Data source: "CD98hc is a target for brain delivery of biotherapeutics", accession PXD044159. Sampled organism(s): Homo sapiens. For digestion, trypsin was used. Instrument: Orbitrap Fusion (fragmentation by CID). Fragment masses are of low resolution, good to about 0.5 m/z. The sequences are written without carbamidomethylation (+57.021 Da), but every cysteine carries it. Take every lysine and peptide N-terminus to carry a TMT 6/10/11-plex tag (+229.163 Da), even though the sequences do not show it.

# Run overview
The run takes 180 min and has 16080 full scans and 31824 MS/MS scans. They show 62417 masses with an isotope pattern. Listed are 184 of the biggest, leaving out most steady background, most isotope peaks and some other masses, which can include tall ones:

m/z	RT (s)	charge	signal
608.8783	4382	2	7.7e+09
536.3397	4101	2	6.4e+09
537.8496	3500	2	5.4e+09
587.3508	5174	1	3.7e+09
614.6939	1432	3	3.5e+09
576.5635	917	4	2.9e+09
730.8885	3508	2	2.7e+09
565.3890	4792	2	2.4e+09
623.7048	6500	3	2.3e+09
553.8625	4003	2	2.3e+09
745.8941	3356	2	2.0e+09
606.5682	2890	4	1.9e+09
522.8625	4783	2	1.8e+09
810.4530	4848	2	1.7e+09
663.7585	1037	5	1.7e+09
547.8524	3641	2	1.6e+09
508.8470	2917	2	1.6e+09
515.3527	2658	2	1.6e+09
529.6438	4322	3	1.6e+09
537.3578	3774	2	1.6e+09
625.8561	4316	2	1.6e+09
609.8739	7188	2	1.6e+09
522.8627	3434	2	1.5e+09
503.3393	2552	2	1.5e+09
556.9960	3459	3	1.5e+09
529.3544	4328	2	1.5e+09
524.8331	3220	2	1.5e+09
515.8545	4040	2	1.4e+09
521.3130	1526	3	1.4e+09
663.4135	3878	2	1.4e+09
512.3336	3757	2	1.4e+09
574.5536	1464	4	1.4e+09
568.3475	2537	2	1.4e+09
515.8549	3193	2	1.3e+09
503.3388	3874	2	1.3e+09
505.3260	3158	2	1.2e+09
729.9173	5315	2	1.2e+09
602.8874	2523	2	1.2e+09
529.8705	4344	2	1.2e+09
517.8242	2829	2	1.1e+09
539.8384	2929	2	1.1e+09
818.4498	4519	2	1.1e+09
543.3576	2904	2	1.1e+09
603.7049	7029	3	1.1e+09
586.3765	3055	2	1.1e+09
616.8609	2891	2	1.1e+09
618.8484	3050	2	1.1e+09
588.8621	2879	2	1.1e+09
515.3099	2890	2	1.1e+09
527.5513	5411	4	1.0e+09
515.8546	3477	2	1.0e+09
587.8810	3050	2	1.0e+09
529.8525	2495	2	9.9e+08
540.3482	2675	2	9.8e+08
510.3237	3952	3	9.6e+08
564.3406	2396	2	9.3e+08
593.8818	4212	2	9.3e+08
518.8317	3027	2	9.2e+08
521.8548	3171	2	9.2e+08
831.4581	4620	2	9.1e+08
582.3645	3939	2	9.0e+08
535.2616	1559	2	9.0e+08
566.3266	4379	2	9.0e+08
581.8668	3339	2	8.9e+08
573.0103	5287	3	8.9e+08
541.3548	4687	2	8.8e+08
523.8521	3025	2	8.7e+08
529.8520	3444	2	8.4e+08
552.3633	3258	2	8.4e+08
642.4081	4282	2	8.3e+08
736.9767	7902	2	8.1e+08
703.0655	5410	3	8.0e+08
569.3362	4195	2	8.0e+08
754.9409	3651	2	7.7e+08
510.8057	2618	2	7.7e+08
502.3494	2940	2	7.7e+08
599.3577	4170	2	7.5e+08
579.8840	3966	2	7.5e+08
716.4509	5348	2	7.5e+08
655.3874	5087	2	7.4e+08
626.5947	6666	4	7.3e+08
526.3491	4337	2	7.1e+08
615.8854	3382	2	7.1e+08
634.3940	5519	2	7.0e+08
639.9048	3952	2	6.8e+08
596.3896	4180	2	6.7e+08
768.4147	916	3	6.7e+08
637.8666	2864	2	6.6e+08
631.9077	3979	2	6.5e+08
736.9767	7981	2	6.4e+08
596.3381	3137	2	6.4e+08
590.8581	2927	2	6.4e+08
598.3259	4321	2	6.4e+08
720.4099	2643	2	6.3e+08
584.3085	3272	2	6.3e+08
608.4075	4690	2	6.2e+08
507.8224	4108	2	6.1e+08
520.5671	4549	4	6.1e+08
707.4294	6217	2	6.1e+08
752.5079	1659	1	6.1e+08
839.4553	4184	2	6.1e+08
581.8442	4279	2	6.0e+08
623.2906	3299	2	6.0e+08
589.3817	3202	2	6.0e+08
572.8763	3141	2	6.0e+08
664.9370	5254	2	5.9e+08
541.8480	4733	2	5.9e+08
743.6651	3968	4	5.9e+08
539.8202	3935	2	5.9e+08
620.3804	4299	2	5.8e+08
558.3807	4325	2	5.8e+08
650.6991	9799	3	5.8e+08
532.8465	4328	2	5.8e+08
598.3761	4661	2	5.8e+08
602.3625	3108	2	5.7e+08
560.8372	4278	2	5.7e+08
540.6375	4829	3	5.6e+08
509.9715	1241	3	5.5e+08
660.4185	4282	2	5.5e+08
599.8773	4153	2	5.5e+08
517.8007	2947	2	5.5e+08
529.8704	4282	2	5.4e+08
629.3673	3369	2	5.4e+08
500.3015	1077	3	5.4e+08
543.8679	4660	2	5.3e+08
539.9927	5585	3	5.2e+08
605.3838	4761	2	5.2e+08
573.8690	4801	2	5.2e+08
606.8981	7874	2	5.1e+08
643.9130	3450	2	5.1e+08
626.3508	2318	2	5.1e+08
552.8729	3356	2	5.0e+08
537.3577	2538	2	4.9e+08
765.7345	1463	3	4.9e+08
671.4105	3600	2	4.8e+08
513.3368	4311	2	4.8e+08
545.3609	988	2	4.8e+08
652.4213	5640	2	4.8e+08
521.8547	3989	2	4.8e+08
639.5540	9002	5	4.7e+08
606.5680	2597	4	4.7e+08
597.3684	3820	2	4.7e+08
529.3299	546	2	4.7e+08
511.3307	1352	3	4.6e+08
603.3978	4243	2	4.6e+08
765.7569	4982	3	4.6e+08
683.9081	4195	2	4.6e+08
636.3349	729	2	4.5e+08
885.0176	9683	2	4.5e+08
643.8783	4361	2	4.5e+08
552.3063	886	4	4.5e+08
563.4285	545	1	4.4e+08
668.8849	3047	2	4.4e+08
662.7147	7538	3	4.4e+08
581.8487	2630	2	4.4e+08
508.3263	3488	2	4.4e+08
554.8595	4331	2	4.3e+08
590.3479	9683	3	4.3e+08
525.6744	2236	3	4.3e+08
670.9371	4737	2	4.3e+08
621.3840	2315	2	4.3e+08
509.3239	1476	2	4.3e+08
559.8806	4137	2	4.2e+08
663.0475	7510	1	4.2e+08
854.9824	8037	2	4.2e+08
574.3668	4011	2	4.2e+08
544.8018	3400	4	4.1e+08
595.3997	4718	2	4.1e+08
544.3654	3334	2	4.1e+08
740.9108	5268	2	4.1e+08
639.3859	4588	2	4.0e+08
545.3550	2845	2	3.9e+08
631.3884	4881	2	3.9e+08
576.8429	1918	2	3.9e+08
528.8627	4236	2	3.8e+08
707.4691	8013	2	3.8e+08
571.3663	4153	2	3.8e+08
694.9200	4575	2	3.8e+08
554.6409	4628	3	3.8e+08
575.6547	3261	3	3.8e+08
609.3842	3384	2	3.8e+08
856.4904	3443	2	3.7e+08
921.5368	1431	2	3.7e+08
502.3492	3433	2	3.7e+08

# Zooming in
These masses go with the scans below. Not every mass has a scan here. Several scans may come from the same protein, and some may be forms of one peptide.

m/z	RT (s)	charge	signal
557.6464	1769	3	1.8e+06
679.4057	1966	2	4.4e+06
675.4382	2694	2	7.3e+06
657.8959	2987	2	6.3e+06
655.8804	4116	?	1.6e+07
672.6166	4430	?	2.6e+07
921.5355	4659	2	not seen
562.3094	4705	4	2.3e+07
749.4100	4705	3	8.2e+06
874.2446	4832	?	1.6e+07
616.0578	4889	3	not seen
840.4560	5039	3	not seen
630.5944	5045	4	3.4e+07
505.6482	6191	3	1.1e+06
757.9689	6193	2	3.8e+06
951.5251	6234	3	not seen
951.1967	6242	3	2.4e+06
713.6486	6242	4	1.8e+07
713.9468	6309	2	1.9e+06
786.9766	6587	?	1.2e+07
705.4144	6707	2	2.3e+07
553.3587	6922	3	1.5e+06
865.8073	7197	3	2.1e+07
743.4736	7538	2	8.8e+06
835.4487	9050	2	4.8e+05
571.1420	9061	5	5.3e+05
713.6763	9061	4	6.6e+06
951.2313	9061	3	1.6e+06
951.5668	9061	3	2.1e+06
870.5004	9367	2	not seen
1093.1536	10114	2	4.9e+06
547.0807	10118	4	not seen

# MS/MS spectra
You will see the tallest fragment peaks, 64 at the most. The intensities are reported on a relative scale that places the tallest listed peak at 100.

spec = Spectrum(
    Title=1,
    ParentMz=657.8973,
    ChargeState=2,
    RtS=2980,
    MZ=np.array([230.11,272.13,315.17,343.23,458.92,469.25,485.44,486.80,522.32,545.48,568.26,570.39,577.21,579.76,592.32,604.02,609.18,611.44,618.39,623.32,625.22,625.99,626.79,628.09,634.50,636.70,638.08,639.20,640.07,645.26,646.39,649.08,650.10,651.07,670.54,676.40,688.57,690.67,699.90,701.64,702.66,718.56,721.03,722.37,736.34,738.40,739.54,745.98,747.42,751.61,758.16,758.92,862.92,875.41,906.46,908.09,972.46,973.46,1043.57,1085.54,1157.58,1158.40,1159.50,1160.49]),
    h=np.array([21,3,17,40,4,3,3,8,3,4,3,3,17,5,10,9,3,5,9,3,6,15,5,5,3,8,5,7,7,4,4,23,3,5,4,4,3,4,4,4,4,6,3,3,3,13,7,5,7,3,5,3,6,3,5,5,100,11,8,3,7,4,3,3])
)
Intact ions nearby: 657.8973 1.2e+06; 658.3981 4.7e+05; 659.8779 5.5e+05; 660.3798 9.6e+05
Top hit: LPQGLPAHPR
P(correct): 99%
Alternative assignments: none in contention
Fragment matches: 272.13 -> y2; 577.21 -> y5; 747.42 -> y7; 875.41 -> y8; 972.46 -> y9; 486.80 -> y9^2; 343.23 -> b1; 568.26 -> b3; 738.40 -> b5; 906.46 -> b7; 1043.57 -> b8; 315.17 -> a1; 649.08 -> p-H2O^2; 739.54 -> b5+i; 973.46 -> y9+i

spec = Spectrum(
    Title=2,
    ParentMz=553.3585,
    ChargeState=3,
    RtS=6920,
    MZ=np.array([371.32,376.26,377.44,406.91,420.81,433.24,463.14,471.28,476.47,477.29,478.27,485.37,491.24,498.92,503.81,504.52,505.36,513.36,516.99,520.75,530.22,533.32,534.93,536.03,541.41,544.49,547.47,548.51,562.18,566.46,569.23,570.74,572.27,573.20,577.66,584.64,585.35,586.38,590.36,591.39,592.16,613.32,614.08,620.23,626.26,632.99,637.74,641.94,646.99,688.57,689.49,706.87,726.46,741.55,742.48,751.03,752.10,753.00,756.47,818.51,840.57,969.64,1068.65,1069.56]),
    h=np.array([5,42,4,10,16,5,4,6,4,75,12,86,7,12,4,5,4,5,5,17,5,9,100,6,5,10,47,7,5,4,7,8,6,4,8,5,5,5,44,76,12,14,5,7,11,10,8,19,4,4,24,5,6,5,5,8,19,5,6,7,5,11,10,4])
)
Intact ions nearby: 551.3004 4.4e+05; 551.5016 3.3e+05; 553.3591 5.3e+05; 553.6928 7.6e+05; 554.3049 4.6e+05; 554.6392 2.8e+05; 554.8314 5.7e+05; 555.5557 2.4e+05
Top hit: REILVEVLTK
P(correct): 99%
Alternative assignments: none in contention
Fragment matches: 376.26 -> y1; 477.29 -> y2; 590.36 -> y3; 689.49 -> y4; 818.51 -> y5; 741.55 -> b4; 840.57 -> b5; 420.81 -> b5^2; 969.64 -> b6; 485.37 -> b6^2; 1068.65 -> b7; 534.93 -> b7^2; 591.39 -> b8^2; 641.94 -> b9^2; 632.99 -> b9-H2O^2; 547.47 -> p-H2O^3; 377.44 -> y1+i; 478.27 -> y2+i; 1069.56 -> b7+i

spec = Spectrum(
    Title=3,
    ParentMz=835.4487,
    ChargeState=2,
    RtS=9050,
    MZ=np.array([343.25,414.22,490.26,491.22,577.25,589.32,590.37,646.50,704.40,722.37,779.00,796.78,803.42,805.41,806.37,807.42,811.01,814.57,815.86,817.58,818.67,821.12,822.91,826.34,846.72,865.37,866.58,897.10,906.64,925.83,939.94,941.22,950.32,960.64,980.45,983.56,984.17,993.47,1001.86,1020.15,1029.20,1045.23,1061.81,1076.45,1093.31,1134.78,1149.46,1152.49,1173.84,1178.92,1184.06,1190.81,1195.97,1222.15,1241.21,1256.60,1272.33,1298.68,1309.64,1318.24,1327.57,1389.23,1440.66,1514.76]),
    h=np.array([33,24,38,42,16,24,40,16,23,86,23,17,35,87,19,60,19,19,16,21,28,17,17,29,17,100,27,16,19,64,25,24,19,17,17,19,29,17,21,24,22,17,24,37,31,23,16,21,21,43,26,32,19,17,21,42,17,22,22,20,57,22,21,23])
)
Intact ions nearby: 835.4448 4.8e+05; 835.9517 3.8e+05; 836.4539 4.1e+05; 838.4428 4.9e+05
Top hit: IAYLDYNNLWR
P(correct): 99%
Alternative assignments: none in contention
Fragment matches: 865.37 -> y6; 980.45 -> y7; 491.22 -> y7^2; 1093.31 -> y8; 1256.60 -> y9; 1327.57 -> y10; 343.25 -> b1; 414.22 -> b2; 577.25 -> b3; 805.41 -> b5; 1309.64 -> b9; 1076.45 -> y8-NH3; 826.34 -> p-H2O^2; 806.37 -> b5+i

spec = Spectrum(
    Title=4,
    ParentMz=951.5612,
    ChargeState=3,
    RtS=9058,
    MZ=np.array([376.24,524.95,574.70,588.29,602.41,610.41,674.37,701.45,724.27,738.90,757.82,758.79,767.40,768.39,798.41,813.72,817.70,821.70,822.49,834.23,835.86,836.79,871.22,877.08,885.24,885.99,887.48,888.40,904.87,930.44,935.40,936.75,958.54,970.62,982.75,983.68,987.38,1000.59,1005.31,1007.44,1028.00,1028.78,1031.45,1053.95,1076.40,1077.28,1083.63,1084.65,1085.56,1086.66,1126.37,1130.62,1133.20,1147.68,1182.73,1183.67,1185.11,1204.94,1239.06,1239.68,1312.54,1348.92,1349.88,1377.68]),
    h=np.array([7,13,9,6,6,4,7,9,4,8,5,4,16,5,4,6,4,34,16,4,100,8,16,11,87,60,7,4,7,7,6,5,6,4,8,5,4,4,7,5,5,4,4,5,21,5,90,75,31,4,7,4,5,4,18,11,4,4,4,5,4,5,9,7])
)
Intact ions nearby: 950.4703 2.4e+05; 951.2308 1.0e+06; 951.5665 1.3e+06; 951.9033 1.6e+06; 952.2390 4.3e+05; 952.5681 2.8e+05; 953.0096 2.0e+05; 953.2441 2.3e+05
Top hit: SGLTPLHLVAQ(deam)EGHVPVADVLIK
P(correct): 85%
Alternative assignments: none in contention
Fragment matches: 376.24 -> y1; 602.41 -> y3; 701.45 -> y4; 887.48 -> y6; 1083.63 -> y8; 1028.00 -> y17^2; 1133.20 -> y19^2; 588.29 -> b4; 935.40 -> b7; 524.95 -> b8^2; 1147.68 -> b9; 574.70 -> b9^2; 674.37 -> b11^2; 738.90 -> b12^2; 767.40 -> b13^2; 835.86 -> b14^2; 885.24 -> b15^2; 1076.40 -> b19^2 or y18-NH3^2; 1182.73 -> y9 or b21^2; 888.40 -> y6+i

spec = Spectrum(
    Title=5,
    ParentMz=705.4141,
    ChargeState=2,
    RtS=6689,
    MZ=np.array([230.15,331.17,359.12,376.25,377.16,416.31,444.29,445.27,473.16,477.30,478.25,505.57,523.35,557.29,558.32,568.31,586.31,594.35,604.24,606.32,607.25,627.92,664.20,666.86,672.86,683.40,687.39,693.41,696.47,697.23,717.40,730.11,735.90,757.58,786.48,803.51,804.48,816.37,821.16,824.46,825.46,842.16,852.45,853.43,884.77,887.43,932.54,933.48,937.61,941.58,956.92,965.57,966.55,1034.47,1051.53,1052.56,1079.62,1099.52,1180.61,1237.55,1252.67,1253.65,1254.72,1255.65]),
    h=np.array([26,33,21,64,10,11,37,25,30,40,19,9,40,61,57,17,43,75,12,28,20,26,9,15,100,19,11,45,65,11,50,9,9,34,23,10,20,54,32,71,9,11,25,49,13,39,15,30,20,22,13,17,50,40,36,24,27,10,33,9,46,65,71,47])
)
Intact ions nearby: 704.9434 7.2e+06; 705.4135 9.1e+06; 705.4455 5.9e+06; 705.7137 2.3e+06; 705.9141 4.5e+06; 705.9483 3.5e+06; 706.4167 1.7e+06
Top hit: ENIMVAFK
P(correct): 99%
Alternative assignments: none in contention
Fragment matches: 376.25 -> y1; 523.35 -> y2; 594.35 -> y3; 693.41 -> y4; 824.46 -> y5; 937.61 -> y6; 1051.53 -> y7; 359.12 -> b1; 473.16 -> b2; 586.31 -> b3; 717.40 -> b4; 816.37 -> b5; 887.43 -> b6; 1034.47 -> b7; 568.31 -> b3-H2O; 331.17 -> a1; 696.47 -> p-H2O^2; 377.16 -> y1+i; 825.46 -> y5+i; 1052.56 -> y7+i

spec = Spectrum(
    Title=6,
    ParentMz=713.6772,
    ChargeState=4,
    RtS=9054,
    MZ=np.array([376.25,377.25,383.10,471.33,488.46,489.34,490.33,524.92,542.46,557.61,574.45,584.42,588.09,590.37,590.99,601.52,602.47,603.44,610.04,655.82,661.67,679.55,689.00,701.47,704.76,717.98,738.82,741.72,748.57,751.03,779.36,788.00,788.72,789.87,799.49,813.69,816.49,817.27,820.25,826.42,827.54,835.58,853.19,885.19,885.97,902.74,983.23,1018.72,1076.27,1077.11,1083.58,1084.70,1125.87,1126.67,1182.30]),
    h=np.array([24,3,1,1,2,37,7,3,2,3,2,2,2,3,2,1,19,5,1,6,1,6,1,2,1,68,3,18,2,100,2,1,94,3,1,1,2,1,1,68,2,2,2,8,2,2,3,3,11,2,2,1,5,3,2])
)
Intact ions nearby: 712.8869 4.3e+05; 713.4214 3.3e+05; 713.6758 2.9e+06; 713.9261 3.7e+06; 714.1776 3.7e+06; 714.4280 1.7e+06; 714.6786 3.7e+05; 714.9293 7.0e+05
Against scan 4, this peptide measures about 0.98 Da lighter. Recurring here: that scan's b8^2, b14^2, b15^2, y1, y3, y4 and y8.
Top hit: SGLTPLHLVAQEGHVPVADVLIK
P(correct): 99%
Alternative assignments: none in contention
Fragment matches: 376.25 -> y1; 489.34 -> y2; 602.47 -> y3; 701.47 -> y4; 1083.58 -> y8; 542.46 -> y8^2; 902.74 -> y15^2; 524.92 -> b8^2; 835.58 -> b14^2; 885.19 -> b15^2; 983.23 -> b17^2; 1076.27 -> b19^2; 717.98 -> b19^3; 1125.87 -> b20^2; 751.03 -> b20^3; 788.72 -> b21^3; 826.42 -> b22^3 or b14-H2O^2; 377.25 -> y1+i; 490.33 -> y2+i; 603.44 -> y3+i; 1084.70 -> y8+i

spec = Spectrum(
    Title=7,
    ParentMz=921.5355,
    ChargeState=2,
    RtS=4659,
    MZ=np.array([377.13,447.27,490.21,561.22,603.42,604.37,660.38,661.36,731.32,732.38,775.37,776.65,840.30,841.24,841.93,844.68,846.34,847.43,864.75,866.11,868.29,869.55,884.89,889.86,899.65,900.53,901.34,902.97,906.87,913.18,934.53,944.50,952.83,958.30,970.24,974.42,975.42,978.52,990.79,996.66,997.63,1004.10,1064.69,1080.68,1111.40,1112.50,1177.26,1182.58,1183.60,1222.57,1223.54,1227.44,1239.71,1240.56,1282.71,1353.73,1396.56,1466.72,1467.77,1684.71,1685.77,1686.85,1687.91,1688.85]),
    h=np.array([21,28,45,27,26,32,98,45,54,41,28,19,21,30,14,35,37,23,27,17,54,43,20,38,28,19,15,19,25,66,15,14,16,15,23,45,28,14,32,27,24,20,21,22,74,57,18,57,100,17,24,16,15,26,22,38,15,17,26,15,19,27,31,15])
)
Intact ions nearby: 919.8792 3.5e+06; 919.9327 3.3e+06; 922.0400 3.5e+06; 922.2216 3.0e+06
Top hit: FLLQHQADVNAK
P(correct): 99%
Alternative assignments: none in contention
Fragment matches: 447.27 -> y2; 561.22 -> y3; 660.38 -> y4; 775.37 -> y5; 846.34 -> y6; 974.42 -> y7; 1111.40 -> y8; 377.13 -> b1; 490.21 -> b2; 603.42 -> b3; 731.32 -> b4; 868.29 -> b5; 1182.58 -> b8; 1466.72 -> b11; 1222.57 -> y9-NH3; 978.52 -> b6-H2O; 661.36 -> y4+i; 847.43 -> y6+i; 975.42 -> y7+i; 1112.50 -> y8+i

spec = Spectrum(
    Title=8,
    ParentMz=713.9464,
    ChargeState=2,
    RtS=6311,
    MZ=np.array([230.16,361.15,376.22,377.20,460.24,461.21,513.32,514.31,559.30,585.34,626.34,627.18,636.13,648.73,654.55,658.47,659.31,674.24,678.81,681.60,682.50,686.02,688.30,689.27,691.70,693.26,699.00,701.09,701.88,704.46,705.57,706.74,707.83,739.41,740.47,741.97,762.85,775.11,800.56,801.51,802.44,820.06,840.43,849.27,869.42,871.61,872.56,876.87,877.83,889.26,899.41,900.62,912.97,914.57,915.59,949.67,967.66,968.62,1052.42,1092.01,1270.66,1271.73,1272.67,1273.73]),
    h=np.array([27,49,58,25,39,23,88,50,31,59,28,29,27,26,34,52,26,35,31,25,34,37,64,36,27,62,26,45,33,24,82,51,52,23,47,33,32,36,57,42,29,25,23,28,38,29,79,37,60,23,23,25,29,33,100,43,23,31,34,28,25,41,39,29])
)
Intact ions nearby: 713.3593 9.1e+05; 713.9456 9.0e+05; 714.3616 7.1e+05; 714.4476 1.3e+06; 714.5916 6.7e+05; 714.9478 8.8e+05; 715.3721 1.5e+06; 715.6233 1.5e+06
Top hit: MVVELLHK
P(correct): 99%
Alternative assignments: none in contention
Fragment matches: 376.22 -> y1; 513.32 -> y2; 626.34 -> y3; 739.41 -> y4; 967.66 -> y6; 361.15 -> b1; 460.24 -> b2; 559.30 -> b3; 688.30 -> b4; 914.57 -> b6; 689.27 -> b4+i

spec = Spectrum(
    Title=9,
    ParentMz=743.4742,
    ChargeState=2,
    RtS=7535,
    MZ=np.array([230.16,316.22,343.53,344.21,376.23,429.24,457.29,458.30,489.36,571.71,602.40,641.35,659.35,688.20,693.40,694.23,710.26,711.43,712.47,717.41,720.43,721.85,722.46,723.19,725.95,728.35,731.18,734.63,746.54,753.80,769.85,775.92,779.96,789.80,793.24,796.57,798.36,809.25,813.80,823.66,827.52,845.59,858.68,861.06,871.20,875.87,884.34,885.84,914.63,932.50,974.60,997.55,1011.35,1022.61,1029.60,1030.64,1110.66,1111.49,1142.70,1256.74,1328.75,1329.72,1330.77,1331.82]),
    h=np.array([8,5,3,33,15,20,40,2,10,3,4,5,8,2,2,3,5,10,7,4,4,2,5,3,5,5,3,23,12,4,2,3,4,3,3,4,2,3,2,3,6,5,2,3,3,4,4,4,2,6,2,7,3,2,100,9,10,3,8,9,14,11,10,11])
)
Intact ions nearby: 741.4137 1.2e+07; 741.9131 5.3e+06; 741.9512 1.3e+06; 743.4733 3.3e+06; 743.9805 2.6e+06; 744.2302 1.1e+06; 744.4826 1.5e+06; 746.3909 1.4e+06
Top hit: NLPSVSGLLK
P(correct): 99%
Alternative assignments: none in contention
Fragment matches: 376.23 -> y1; 489.36 -> y2; 602.40 -> y3; 659.35 -> y4; 746.54 -> y5; 845.59 -> y6; 932.50 -> y7; 1029.60 -> y8; 1142.70 -> y9; 344.21 -> b1; 457.29 -> b2; 641.35 -> b4; 884.34 -> b7; 997.55 -> b8; 1110.66 -> b9; 914.63 -> y7-H2O; 722.46 -> b5-H2O; 316.22 -> a1; 429.24 -> a2; 734.63 -> p-H2O^2; 458.30 -> b2+i; 1030.64 -> y8+i; 1111.49 -> b9+i

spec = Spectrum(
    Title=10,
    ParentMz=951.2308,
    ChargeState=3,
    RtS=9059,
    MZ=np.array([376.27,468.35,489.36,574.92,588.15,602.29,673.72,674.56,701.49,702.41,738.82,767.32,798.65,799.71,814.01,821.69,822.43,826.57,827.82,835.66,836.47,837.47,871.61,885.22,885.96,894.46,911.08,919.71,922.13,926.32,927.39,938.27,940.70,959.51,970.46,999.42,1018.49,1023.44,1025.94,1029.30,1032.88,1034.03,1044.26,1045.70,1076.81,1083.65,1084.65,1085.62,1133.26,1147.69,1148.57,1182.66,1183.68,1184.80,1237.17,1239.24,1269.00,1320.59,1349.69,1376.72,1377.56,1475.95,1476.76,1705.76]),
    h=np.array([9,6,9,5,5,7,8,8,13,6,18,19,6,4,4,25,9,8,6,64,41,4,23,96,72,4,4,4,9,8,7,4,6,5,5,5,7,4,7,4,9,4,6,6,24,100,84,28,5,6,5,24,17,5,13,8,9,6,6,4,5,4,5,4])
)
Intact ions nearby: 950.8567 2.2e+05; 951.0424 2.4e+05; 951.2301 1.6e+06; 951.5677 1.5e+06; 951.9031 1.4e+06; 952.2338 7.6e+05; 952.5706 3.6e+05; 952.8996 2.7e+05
Same neutral mass as scan 6, in a different charge state and at about the same time. Shared peaks include that scan's b14^2, b15^2, y1, y2, y4 and y8.
Top hit: SGLTPLHLVAQEGHVPVADVLIK
P(correct): 99%
Alternative assignments: none in contention
Fragment matches: 376.27 -> y1; 489.36 -> y2; 701.49 -> y4; 1083.65 -> y8; 1376.72 -> y11; 959.51 -> y16^2; 468.35 -> b7^2; 1147.69 -> b9; 1475.95 -> b12; 738.82 -> b12^2; 767.32 -> b13^2; 835.66 -> b14^2; 885.22 -> b15^2; 1182.66 -> y9 or b21^2; 702.41 -> y4+i; 1084.65 -> y8+i; 1148.57 -> b9+i

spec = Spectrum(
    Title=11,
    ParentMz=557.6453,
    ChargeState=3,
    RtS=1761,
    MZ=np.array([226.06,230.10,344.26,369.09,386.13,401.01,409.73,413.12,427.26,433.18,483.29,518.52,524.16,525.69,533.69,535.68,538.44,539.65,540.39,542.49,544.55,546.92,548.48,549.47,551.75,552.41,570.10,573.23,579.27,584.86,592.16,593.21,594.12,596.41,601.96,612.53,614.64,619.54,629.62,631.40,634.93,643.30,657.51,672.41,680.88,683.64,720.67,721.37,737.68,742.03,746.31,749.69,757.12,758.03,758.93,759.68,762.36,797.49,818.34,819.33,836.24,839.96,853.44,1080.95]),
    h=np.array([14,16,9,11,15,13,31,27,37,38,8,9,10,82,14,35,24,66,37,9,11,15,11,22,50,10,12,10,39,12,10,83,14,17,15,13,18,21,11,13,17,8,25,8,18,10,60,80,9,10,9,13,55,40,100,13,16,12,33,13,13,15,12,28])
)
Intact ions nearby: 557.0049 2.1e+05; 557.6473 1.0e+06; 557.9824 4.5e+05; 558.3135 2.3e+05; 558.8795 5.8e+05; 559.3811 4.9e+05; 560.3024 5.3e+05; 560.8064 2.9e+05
Top hit: RPLPCPQCGK
P(correct): 99%
Alternative assignments: none in contention
Fragment matches: 433.18 -> y2; 593.21 -> y3; 721.37 -> y4; 818.34 -> y5; 409.73 -> y5^2; 538.44 -> y7^2; 643.30 -> y9^2; 386.13 -> b1; 483.29 -> b2; 596.41 -> b3; 853.44 -> b5; 427.26 -> b5^2; 539.65 -> b7^2; 579.27 -> b3-NH3; 551.75 -> p-H2O^3; 594.12 -> y3+i; 819.33 -> y5+i

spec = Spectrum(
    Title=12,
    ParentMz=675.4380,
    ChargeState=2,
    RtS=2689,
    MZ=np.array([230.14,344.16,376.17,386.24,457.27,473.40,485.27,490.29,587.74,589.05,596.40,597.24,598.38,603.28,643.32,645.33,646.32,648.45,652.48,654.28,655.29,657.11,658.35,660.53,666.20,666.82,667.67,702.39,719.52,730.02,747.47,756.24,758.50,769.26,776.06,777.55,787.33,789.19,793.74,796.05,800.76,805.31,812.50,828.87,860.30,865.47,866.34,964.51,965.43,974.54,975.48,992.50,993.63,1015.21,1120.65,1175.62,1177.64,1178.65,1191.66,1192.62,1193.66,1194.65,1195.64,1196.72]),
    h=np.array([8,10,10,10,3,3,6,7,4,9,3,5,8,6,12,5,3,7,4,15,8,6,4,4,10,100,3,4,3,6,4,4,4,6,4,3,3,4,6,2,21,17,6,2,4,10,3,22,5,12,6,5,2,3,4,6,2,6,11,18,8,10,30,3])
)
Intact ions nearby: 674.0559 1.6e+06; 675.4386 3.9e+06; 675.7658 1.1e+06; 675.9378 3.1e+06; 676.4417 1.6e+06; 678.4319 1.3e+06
Top hit: RVYVINK
P(correct): 99%
Alternative assignments: none in contention
Fragment matches: 376.17 -> y1; 490.29 -> y2; 603.28 -> y3; 702.39 -> y4; 865.47 -> y5; 964.51 -> y6; 386.24 -> b1; 485.27 -> b2; 648.45 -> b3; 747.47 -> b4; 974.54 -> b6; 457.27 -> a2; 666.82 -> p-H2O^2; 866.34 -> y5+i; 965.43 -> y6+i; 975.48 -> b6+i

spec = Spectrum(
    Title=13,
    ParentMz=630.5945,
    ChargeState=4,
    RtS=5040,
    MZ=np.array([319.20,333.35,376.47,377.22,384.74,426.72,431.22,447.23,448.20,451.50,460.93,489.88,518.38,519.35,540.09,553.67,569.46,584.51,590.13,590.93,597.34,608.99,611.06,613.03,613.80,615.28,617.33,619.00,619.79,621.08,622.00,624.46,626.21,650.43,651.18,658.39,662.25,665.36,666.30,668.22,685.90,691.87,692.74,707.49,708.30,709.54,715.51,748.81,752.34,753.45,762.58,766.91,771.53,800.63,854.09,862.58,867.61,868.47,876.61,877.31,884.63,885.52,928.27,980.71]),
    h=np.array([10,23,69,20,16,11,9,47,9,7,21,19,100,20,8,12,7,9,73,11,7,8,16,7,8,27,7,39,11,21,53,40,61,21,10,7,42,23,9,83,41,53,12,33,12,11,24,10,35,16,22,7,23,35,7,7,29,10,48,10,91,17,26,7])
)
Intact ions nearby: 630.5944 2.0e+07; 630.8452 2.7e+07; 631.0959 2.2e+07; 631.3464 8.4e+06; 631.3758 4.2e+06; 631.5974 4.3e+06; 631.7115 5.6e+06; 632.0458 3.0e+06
Top hit: GGSPHSPAWNGYTPLHIAAK
P(correct): 99%
Alternative assignments: none in contention
Fragment matches: 447.23 -> y2; 518.38 -> y3; 384.74 -> y5^2; 489.88 -> y7^2; 622.00 -> y9^2; 650.43 -> y10^2; 707.49 -> y11^2; 800.63 -> y12^2; 884.63 -> y14^2; 590.13 -> y14^3; 928.27 -> y15^2; 619.00 -> y15^3; 431.22 -> b3; 665.36 -> b5; 333.35 -> b5^2; 752.34 -> b6; 460.93 -> b8^2; 611.06 -> b10^2; 771.53 -> b13^2; 876.61 -> b15^2; 668.22 -> b17^3; 691.87 -> b18^3; 762.58 -> b13-H2O^2; 867.61 -> b15-H2O^2; 376.47 -> y1 or b6^2; 626.21 -> p-H2O^4; 448.20 -> y2+i; 519.35 -> y3+i; 666.30 -> b5+i; 753.45 -> b6+i

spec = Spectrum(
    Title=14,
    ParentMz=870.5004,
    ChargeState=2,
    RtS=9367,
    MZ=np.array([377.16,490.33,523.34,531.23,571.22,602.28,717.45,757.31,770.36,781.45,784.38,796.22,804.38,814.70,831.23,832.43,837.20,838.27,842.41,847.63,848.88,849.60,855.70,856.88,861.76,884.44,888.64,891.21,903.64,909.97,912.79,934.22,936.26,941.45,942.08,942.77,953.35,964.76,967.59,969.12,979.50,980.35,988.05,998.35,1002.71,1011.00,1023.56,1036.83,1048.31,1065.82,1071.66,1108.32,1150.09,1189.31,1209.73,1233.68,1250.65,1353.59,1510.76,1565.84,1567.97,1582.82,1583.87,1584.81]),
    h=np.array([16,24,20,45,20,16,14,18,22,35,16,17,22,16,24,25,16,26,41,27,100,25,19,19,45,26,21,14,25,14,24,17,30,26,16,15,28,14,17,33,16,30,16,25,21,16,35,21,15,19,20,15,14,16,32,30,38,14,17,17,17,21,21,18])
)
Top hit: FIQVSYLESGIVR
P(correct): 99%
Alternative assignments: none in contention
Fragment matches: 531.23 -> y5; 1023.56 -> y9; 1250.65 -> y11; 377.16 -> b1; 490.33 -> b2; 717.45 -> b4; 804.38 -> b5; 967.59 -> b6; 1209.73 -> b8; 1353.59 -> b10; 1565.84 -> b12; 1233.68 -> y11-NH3; 861.76 -> p-H2O^2

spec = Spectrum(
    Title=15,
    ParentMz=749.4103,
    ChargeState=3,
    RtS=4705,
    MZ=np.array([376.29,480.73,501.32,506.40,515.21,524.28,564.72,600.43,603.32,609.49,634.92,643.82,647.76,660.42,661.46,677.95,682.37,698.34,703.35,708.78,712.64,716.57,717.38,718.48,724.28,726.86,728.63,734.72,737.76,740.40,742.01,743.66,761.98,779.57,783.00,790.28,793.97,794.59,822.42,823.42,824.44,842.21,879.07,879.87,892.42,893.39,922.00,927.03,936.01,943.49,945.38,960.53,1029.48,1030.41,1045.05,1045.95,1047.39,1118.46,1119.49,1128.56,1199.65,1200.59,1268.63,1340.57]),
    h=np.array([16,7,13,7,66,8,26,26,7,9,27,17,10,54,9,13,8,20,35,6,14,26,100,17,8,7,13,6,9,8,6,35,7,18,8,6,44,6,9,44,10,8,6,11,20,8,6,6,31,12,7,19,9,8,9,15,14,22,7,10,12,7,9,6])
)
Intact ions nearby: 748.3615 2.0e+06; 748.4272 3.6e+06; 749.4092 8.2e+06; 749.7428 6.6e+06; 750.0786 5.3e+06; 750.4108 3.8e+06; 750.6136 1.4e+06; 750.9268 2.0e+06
Top hit: MGYTPLHVASHYGNIK
P(correct): 99%
Alternative assignments: none in contention
Fragment matches: 376.29 -> y1; 603.32 -> y3; 660.42 -> y4; 823.42 -> y5; 960.53 -> y6; 480.73 -> y6^2; 524.28 -> y7^2; 1118.46 -> y8; 609.49 -> y9^2; 677.95 -> y10^2; 734.72 -> y11^2; 783.00 -> y12^2; 682.37 -> b4; 892.42 -> b6; 1029.48 -> b7; 515.21 -> b7^2; 1128.56 -> b8; 564.72 -> b8^2; 1199.65 -> b9; 643.82 -> b10^2; 712.64 -> b11^2; 793.97 -> b12^2; 822.42 -> b13^2; 879.87 -> b14^2; 936.01 -> b15^2; 1268.63 -> b10-H2O; 634.92 -> b10-H2O^2; 703.35 -> b11-H2O^2; 927.03 -> b15-H2O^2; 600.43 -> b9^2 or y9-H2O^2; 943.49 -> y15^2 or y6-NH3; 743.66 -> p-H2O^3; 661.46 -> y4+i; 824.44 -> y5+i; 893.39 -> b6+i; 1119.49 -> y8+i

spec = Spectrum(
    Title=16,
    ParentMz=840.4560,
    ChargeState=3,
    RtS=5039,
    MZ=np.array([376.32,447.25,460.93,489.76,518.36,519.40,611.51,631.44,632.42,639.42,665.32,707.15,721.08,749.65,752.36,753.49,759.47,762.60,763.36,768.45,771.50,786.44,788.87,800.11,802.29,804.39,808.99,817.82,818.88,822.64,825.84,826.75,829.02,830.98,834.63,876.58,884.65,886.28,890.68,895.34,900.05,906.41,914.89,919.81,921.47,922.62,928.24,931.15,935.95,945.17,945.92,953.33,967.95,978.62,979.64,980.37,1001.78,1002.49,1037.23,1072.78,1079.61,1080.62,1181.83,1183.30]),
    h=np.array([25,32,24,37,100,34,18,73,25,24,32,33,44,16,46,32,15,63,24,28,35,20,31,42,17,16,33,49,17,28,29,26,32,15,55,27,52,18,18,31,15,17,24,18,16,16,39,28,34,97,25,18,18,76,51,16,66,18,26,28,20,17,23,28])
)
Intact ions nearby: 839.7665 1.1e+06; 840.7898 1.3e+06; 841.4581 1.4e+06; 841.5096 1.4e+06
The same neutral mass as scan 13, in a different charge state and at about the same time. The peaks in common include that scan's b8^2, b13^2, b15^2, y2, y3, y7^2, y14^2 and y15^2.
Top hit: GGSPHSPAWNGYTPLHIAAK
P(correct): 99%
Alternative assignments: none in contention
Fragment matches: 376.32 -> y1; 447.25 -> y2; 518.36 -> y3; 631.44 -> y4; 768.45 -> y5; 978.62 -> y7; 489.76 -> y7^2; 1079.61 -> y8; 884.65 -> y14^2; 928.24 -> y15^2; 665.32 -> b5; 752.36 -> b6; 460.93 -> b8^2; 639.42 -> b11^2; 721.08 -> b12^2; 771.50 -> b13^2; 876.58 -> b15^2; 945.17 -> b16^2; 1001.78 -> b17^2; 1037.23 -> b18^2; 1072.78 -> b19^2; 834.63 -> p-H2O^3; 519.40 -> y3+i; 632.42 -> y4+i; 979.64 -> y7+i; 1080.62 -> y8+i

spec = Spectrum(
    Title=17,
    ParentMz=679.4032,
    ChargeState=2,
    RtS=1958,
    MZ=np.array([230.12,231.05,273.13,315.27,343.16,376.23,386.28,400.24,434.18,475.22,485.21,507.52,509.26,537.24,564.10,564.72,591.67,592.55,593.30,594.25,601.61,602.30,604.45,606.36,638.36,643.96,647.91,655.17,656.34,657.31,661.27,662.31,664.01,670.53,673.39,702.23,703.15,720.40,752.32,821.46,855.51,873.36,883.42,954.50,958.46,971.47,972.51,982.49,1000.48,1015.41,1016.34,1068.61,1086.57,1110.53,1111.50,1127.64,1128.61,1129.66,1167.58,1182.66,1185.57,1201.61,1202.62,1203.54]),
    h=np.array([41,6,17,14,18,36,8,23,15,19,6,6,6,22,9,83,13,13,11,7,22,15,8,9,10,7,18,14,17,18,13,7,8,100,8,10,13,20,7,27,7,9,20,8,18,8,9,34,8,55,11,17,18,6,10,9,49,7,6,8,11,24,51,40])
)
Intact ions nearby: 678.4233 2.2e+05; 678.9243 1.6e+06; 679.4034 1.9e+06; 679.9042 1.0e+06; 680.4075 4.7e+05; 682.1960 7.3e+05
Top hit: IGHTNMVK
P(correct): 99%
Alternative assignments: none in contention
Fragment matches: 376.23 -> y1; 475.22 -> y2; 606.36 -> y3; 720.40 -> y4; 821.46 -> y5; 958.46 -> y6; 1015.41 -> y7; 343.16 -> b1; 400.24 -> b2; 537.24 -> b3; 638.36 -> b4; 752.32 -> b5; 883.42 -> b6; 982.49 -> b7; 315.27 -> a1; 509.26 -> a3; 855.51 -> a6; 954.50 -> a7; 670.53 -> p-H2O^2; 1016.34 -> y7+i

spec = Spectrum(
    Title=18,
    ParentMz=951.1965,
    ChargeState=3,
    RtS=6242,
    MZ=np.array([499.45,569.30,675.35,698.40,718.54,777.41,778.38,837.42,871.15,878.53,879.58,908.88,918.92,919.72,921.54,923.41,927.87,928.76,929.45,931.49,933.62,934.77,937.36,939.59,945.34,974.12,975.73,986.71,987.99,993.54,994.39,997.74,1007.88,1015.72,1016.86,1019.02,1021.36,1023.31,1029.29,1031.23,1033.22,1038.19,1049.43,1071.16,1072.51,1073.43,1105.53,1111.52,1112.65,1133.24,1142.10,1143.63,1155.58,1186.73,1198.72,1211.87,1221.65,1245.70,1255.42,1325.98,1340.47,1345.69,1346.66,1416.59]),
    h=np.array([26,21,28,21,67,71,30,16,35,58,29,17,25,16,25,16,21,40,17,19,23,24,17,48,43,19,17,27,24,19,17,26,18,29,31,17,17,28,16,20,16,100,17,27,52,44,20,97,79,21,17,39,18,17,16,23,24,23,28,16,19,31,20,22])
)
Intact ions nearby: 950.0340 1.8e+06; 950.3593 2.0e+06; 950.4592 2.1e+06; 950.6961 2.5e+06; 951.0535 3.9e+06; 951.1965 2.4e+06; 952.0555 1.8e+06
Top hit: LLLENNANPNLATTAGHTPLHIAAR
P(correct): 99%
Alternative assignments: none in contention
Fragment matches: 777.41 -> y7; 878.53 -> y8; 1015.72 -> y9; 1072.51 -> y10; 1143.63 -> y11; 1345.69 -> y13; 1416.59 -> y14; 871.15 -> y17^2; 927.87 -> y18^2; 1142.10 -> y22^2; 1198.72 -> y23^2; 1255.42 -> y24^2; 837.42 -> y24^3; 569.30 -> b3; 698.40 -> b4; 1111.52 -> b8; 987.99 -> b17^2; 1038.19 -> b18^2; 1211.87 -> b21^2; 918.92 -> b16^2 or y18-H2O^2; 945.34 -> p-H2O^3; 778.38 -> y7+i; 879.58 -> y8+i; 1073.43 -> y10+i; 1112.65 -> b8+i; 1346.66 -> y13+i

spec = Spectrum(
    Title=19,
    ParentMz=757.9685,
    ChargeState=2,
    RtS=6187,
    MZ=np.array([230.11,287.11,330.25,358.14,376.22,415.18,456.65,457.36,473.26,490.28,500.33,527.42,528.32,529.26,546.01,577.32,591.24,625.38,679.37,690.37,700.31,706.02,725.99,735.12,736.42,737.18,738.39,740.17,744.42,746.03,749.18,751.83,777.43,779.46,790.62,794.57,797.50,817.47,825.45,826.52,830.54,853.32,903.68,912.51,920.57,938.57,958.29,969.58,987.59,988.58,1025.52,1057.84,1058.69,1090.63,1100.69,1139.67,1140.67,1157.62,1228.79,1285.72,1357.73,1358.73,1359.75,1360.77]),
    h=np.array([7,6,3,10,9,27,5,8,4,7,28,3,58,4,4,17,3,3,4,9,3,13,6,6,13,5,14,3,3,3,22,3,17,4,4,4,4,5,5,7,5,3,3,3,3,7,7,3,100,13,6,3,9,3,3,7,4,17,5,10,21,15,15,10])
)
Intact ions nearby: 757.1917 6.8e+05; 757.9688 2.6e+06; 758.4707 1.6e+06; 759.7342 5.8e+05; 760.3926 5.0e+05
Top hit: GAGLPLSLSNK
P(correct): 99%
Alternative assignments: none in contention
Fragment matches: 376.22 -> y1; 490.28 -> y2; 577.32 -> y3; 690.37 -> y4; 777.43 -> y5; 987.59 -> y7; 1100.69 -> y8; 1157.62 -> y9; 1228.79 -> y10; 287.11 -> b1; 358.14 -> b2; 415.18 -> b3; 528.32 -> b4; 625.38 -> b5; 738.39 -> b6; 825.45 -> b7; 938.57 -> b8; 1025.52 -> b9; 473.26 -> y2-NH3; 969.58 -> y7-H2O; 920.57 -> b8-H2O; 330.25 -> a2; 500.33 -> a4; 797.50 -> a7; 749.18 -> p-H2O^2; 529.26 -> b4+i; 988.58 -> y7+i

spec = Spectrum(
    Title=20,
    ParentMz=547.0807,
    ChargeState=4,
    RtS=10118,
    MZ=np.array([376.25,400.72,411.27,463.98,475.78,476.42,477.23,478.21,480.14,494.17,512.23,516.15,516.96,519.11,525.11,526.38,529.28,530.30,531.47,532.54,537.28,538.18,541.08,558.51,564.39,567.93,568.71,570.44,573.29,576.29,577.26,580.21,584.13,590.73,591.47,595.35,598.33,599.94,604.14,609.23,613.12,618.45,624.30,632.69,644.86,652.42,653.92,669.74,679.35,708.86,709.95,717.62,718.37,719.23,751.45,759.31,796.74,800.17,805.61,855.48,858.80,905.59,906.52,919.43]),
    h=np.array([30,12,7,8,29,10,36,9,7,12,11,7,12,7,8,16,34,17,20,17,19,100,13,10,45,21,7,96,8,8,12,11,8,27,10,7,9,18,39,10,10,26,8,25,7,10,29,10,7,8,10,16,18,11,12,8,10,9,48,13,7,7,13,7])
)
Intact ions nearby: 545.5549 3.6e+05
Top hit: LVPLVQATFPENAVTK
P(correct): 99%
Alternative assignments: none in contention
Fragment matches: 376.25 -> y1; 477.23 -> y2; 576.29 -> y3; 567.93 -> y8^2; 618.45 -> y9^2; 653.92 -> y10^2; 652.42 -> b4; 751.45 -> b5; 526.38 -> b8^2; 599.94 -> b9^2; 805.61 -> b13^2; 905.59 -> b15^2; 644.86 -> y10-H2O^2; 478.21 -> y2+i

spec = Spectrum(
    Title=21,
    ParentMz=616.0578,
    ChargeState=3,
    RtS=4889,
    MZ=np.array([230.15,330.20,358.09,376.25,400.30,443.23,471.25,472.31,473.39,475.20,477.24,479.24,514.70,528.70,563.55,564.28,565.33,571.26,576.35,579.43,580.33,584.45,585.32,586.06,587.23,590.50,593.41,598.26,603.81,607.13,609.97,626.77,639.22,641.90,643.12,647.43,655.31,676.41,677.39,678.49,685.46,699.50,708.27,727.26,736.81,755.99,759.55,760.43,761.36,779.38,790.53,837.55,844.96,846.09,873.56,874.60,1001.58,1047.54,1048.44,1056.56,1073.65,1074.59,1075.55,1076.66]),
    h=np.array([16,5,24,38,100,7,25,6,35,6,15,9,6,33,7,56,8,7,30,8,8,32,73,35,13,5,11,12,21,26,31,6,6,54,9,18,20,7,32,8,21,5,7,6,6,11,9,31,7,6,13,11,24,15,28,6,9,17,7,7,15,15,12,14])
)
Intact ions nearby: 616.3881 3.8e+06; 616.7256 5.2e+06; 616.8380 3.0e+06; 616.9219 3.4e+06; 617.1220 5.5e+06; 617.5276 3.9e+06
Top hit: KPDGTVLLSTK
P(correct): 99%
Alternative assignments: none in contention
Fragment matches: 376.25 -> y1; 477.24 -> y2; 564.28 -> y3; 677.39 -> y4; 790.53 -> y5; 1047.54 -> y8; 400.30 -> b3^2; 479.24 -> b5^2; 1056.56 -> b6; 528.70 -> b6^2; 585.32 -> b7^2; 641.90 -> b8^2; 685.46 -> b9^2; 576.35 -> b7-H2O^2; 676.41 -> b9-H2O^2; 609.97 -> p-H2O^3; 565.33 -> y3+i; 678.49 -> y4+i; 1048.44 -> y8+i

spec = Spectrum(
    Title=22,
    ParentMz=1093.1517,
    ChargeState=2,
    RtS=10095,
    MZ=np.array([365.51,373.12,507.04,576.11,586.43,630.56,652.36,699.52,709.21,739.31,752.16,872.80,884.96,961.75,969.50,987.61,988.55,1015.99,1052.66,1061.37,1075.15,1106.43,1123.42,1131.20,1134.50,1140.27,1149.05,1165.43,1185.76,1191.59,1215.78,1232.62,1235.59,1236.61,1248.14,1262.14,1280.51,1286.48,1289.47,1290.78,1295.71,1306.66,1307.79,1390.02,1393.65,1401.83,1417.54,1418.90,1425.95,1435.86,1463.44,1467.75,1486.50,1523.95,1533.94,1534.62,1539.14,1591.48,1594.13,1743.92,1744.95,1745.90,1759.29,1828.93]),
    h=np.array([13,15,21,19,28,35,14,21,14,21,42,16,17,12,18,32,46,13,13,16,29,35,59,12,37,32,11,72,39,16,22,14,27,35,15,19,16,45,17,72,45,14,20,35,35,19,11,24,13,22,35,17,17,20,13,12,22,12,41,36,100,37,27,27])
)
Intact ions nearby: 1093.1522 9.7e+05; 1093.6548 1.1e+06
Top hit: LVPLVQATFPENAVTK
P(correct): 99%
Alternative assignments: none in contention
Fragment matches: 987.61 -> y7; 1134.50 -> y8; 1235.59 -> y9; 1306.66 -> y10; 1743.92 -> y14; 652.36 -> b4; 1295.71 -> b10; 969.50 -> y7-H2O

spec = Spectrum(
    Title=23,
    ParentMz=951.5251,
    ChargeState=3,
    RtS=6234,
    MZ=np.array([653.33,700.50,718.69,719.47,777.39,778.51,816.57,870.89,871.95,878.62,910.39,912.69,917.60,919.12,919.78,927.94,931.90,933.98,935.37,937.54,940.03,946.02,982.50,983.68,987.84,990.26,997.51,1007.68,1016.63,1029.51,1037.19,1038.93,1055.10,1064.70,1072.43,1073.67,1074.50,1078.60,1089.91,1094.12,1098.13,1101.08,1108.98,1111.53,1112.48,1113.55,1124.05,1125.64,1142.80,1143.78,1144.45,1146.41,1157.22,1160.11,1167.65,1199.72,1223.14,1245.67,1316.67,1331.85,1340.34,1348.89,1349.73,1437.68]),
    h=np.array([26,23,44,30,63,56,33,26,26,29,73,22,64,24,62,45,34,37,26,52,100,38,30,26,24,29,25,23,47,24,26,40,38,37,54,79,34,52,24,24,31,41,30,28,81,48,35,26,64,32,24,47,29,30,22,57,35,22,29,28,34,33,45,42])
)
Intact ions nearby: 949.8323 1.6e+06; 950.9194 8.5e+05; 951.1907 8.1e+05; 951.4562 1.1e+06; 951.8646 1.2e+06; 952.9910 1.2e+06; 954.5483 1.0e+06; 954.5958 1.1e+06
Top hit: LLLENNAN(deam)PNLATTAGHTPLHIAAR
P(correct): 20%
Alternative assignments: LLLENN(deam)ANPNLATTAGHTPLHIAAR - 15%; LLLEN(deam)NANPNLATTAGHTPLHIAAR - 10%
These differ only in where the modification sits.
Fragment matches for the first candidate: 777.39 -> y7; 878.62 -> y8; 1072.43 -> y10; 870.89 -> y17^2; 1142.80 -> y22^2; 997.51 -> b7; 1112.48 -> b8; 919.78 -> b16^2; 987.84 -> b17^2; 1038.93 -> b18^2; 1029.51 -> b18-H2O^2; 1113.55 -> b8+i

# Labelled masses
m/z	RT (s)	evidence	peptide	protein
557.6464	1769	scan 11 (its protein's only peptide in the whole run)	RPLPCPQCGK	ZBTB4 (rests on one peptide)
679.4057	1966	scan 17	IGHTNMVK	ANK1
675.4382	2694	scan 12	RVYVINK	MFAP2
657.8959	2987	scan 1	LPQGLPAHPR	JCAD
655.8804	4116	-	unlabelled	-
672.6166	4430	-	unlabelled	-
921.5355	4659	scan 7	FLLQHQADVNAK	ANK1
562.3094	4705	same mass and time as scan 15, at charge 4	MGYTPLHVASHYGNIK	ANK1
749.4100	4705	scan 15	MGYTPLHVASHYGNIK	ANK1
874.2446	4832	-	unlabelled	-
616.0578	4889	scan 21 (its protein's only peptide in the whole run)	KPDGTVLLSTK	TIE1 (rests on one peptide)
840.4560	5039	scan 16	GGSPHSPAWNGYTPLHIAAK	ANK1
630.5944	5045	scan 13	GGSPHSPAWNGYTPLHIAAK	ANK1
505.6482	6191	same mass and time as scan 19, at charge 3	GAGLPLSLSNK	JCAD
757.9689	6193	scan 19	GAGLPLSLSNK	JCAD
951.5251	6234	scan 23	LLLENNAN(deam)PNLATTAGHTPLHIAAR (only a guess)	ANK1, if the peptide is right
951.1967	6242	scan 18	LLLENNANPNLATTAGHTPLHIAAR	ANK1
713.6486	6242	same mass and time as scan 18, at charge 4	LLLENNANPNLATTAGHTPLHIAAR	ANK1
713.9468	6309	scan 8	MVVELLHK	ANK1
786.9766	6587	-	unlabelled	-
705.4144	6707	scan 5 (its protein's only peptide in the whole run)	ENIMVAFK	AQP4 (rests on one peptide)
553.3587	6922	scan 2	REILVEVLTK	MYO9B
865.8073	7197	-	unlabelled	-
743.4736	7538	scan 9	NLPSVSGLLK	MAOA
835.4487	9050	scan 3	IAYLDYNNLWR	MAOA
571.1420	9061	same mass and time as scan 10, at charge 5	SGLTPLHLVAQEGHVPVADVLIK	ANK1
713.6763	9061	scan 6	SGLTPLHLVAQEGHVPVADVLIK	ANK1
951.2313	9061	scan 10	SGLTPLHLVAQEGHVPVADVLIK	ANK1
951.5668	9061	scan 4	SGLTPLHLVAQ(deam)EGHVPVADVLIK	ANK1
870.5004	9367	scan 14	FIQVSYLESGIVR	MYO9B
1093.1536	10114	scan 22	LVPLVQATFPENAVTK	ANK1
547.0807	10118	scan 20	LVPLVQATFPENAVTK	ANK1

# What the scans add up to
- Scans 1 and 19: 2 peptides of Junctional cadherin 5-associated protein (JCAD, Q9P266). These scans cover residues 403-412 and 1029-1039 of its 1359 residues.
- Scans 2 and 14: 2 peptides of Unconventional myosin-IXb (MYO9B, Q13459). These scans cover residues 299-311 and 446-455 of its 2157 residues.
- Scans 3 and 9: 2 peptides of Amine oxidase [flavin-containing] A (MAOA, P21397). These scans cover residues 119-129 and 494-503 of its 527 residues.
- Scans 4, 6, 7, 8, 10, 13, 15, 16, 17, 18, 20 and 22: 8 peptides of Ankyrin-1 (ANK1, P16157). These scans cover residues 60-67, 480-512, 592-611, 667-689, 700-715, 719-730 and 1087-1102 of its 1881 residues. Scan 23 may belong here too.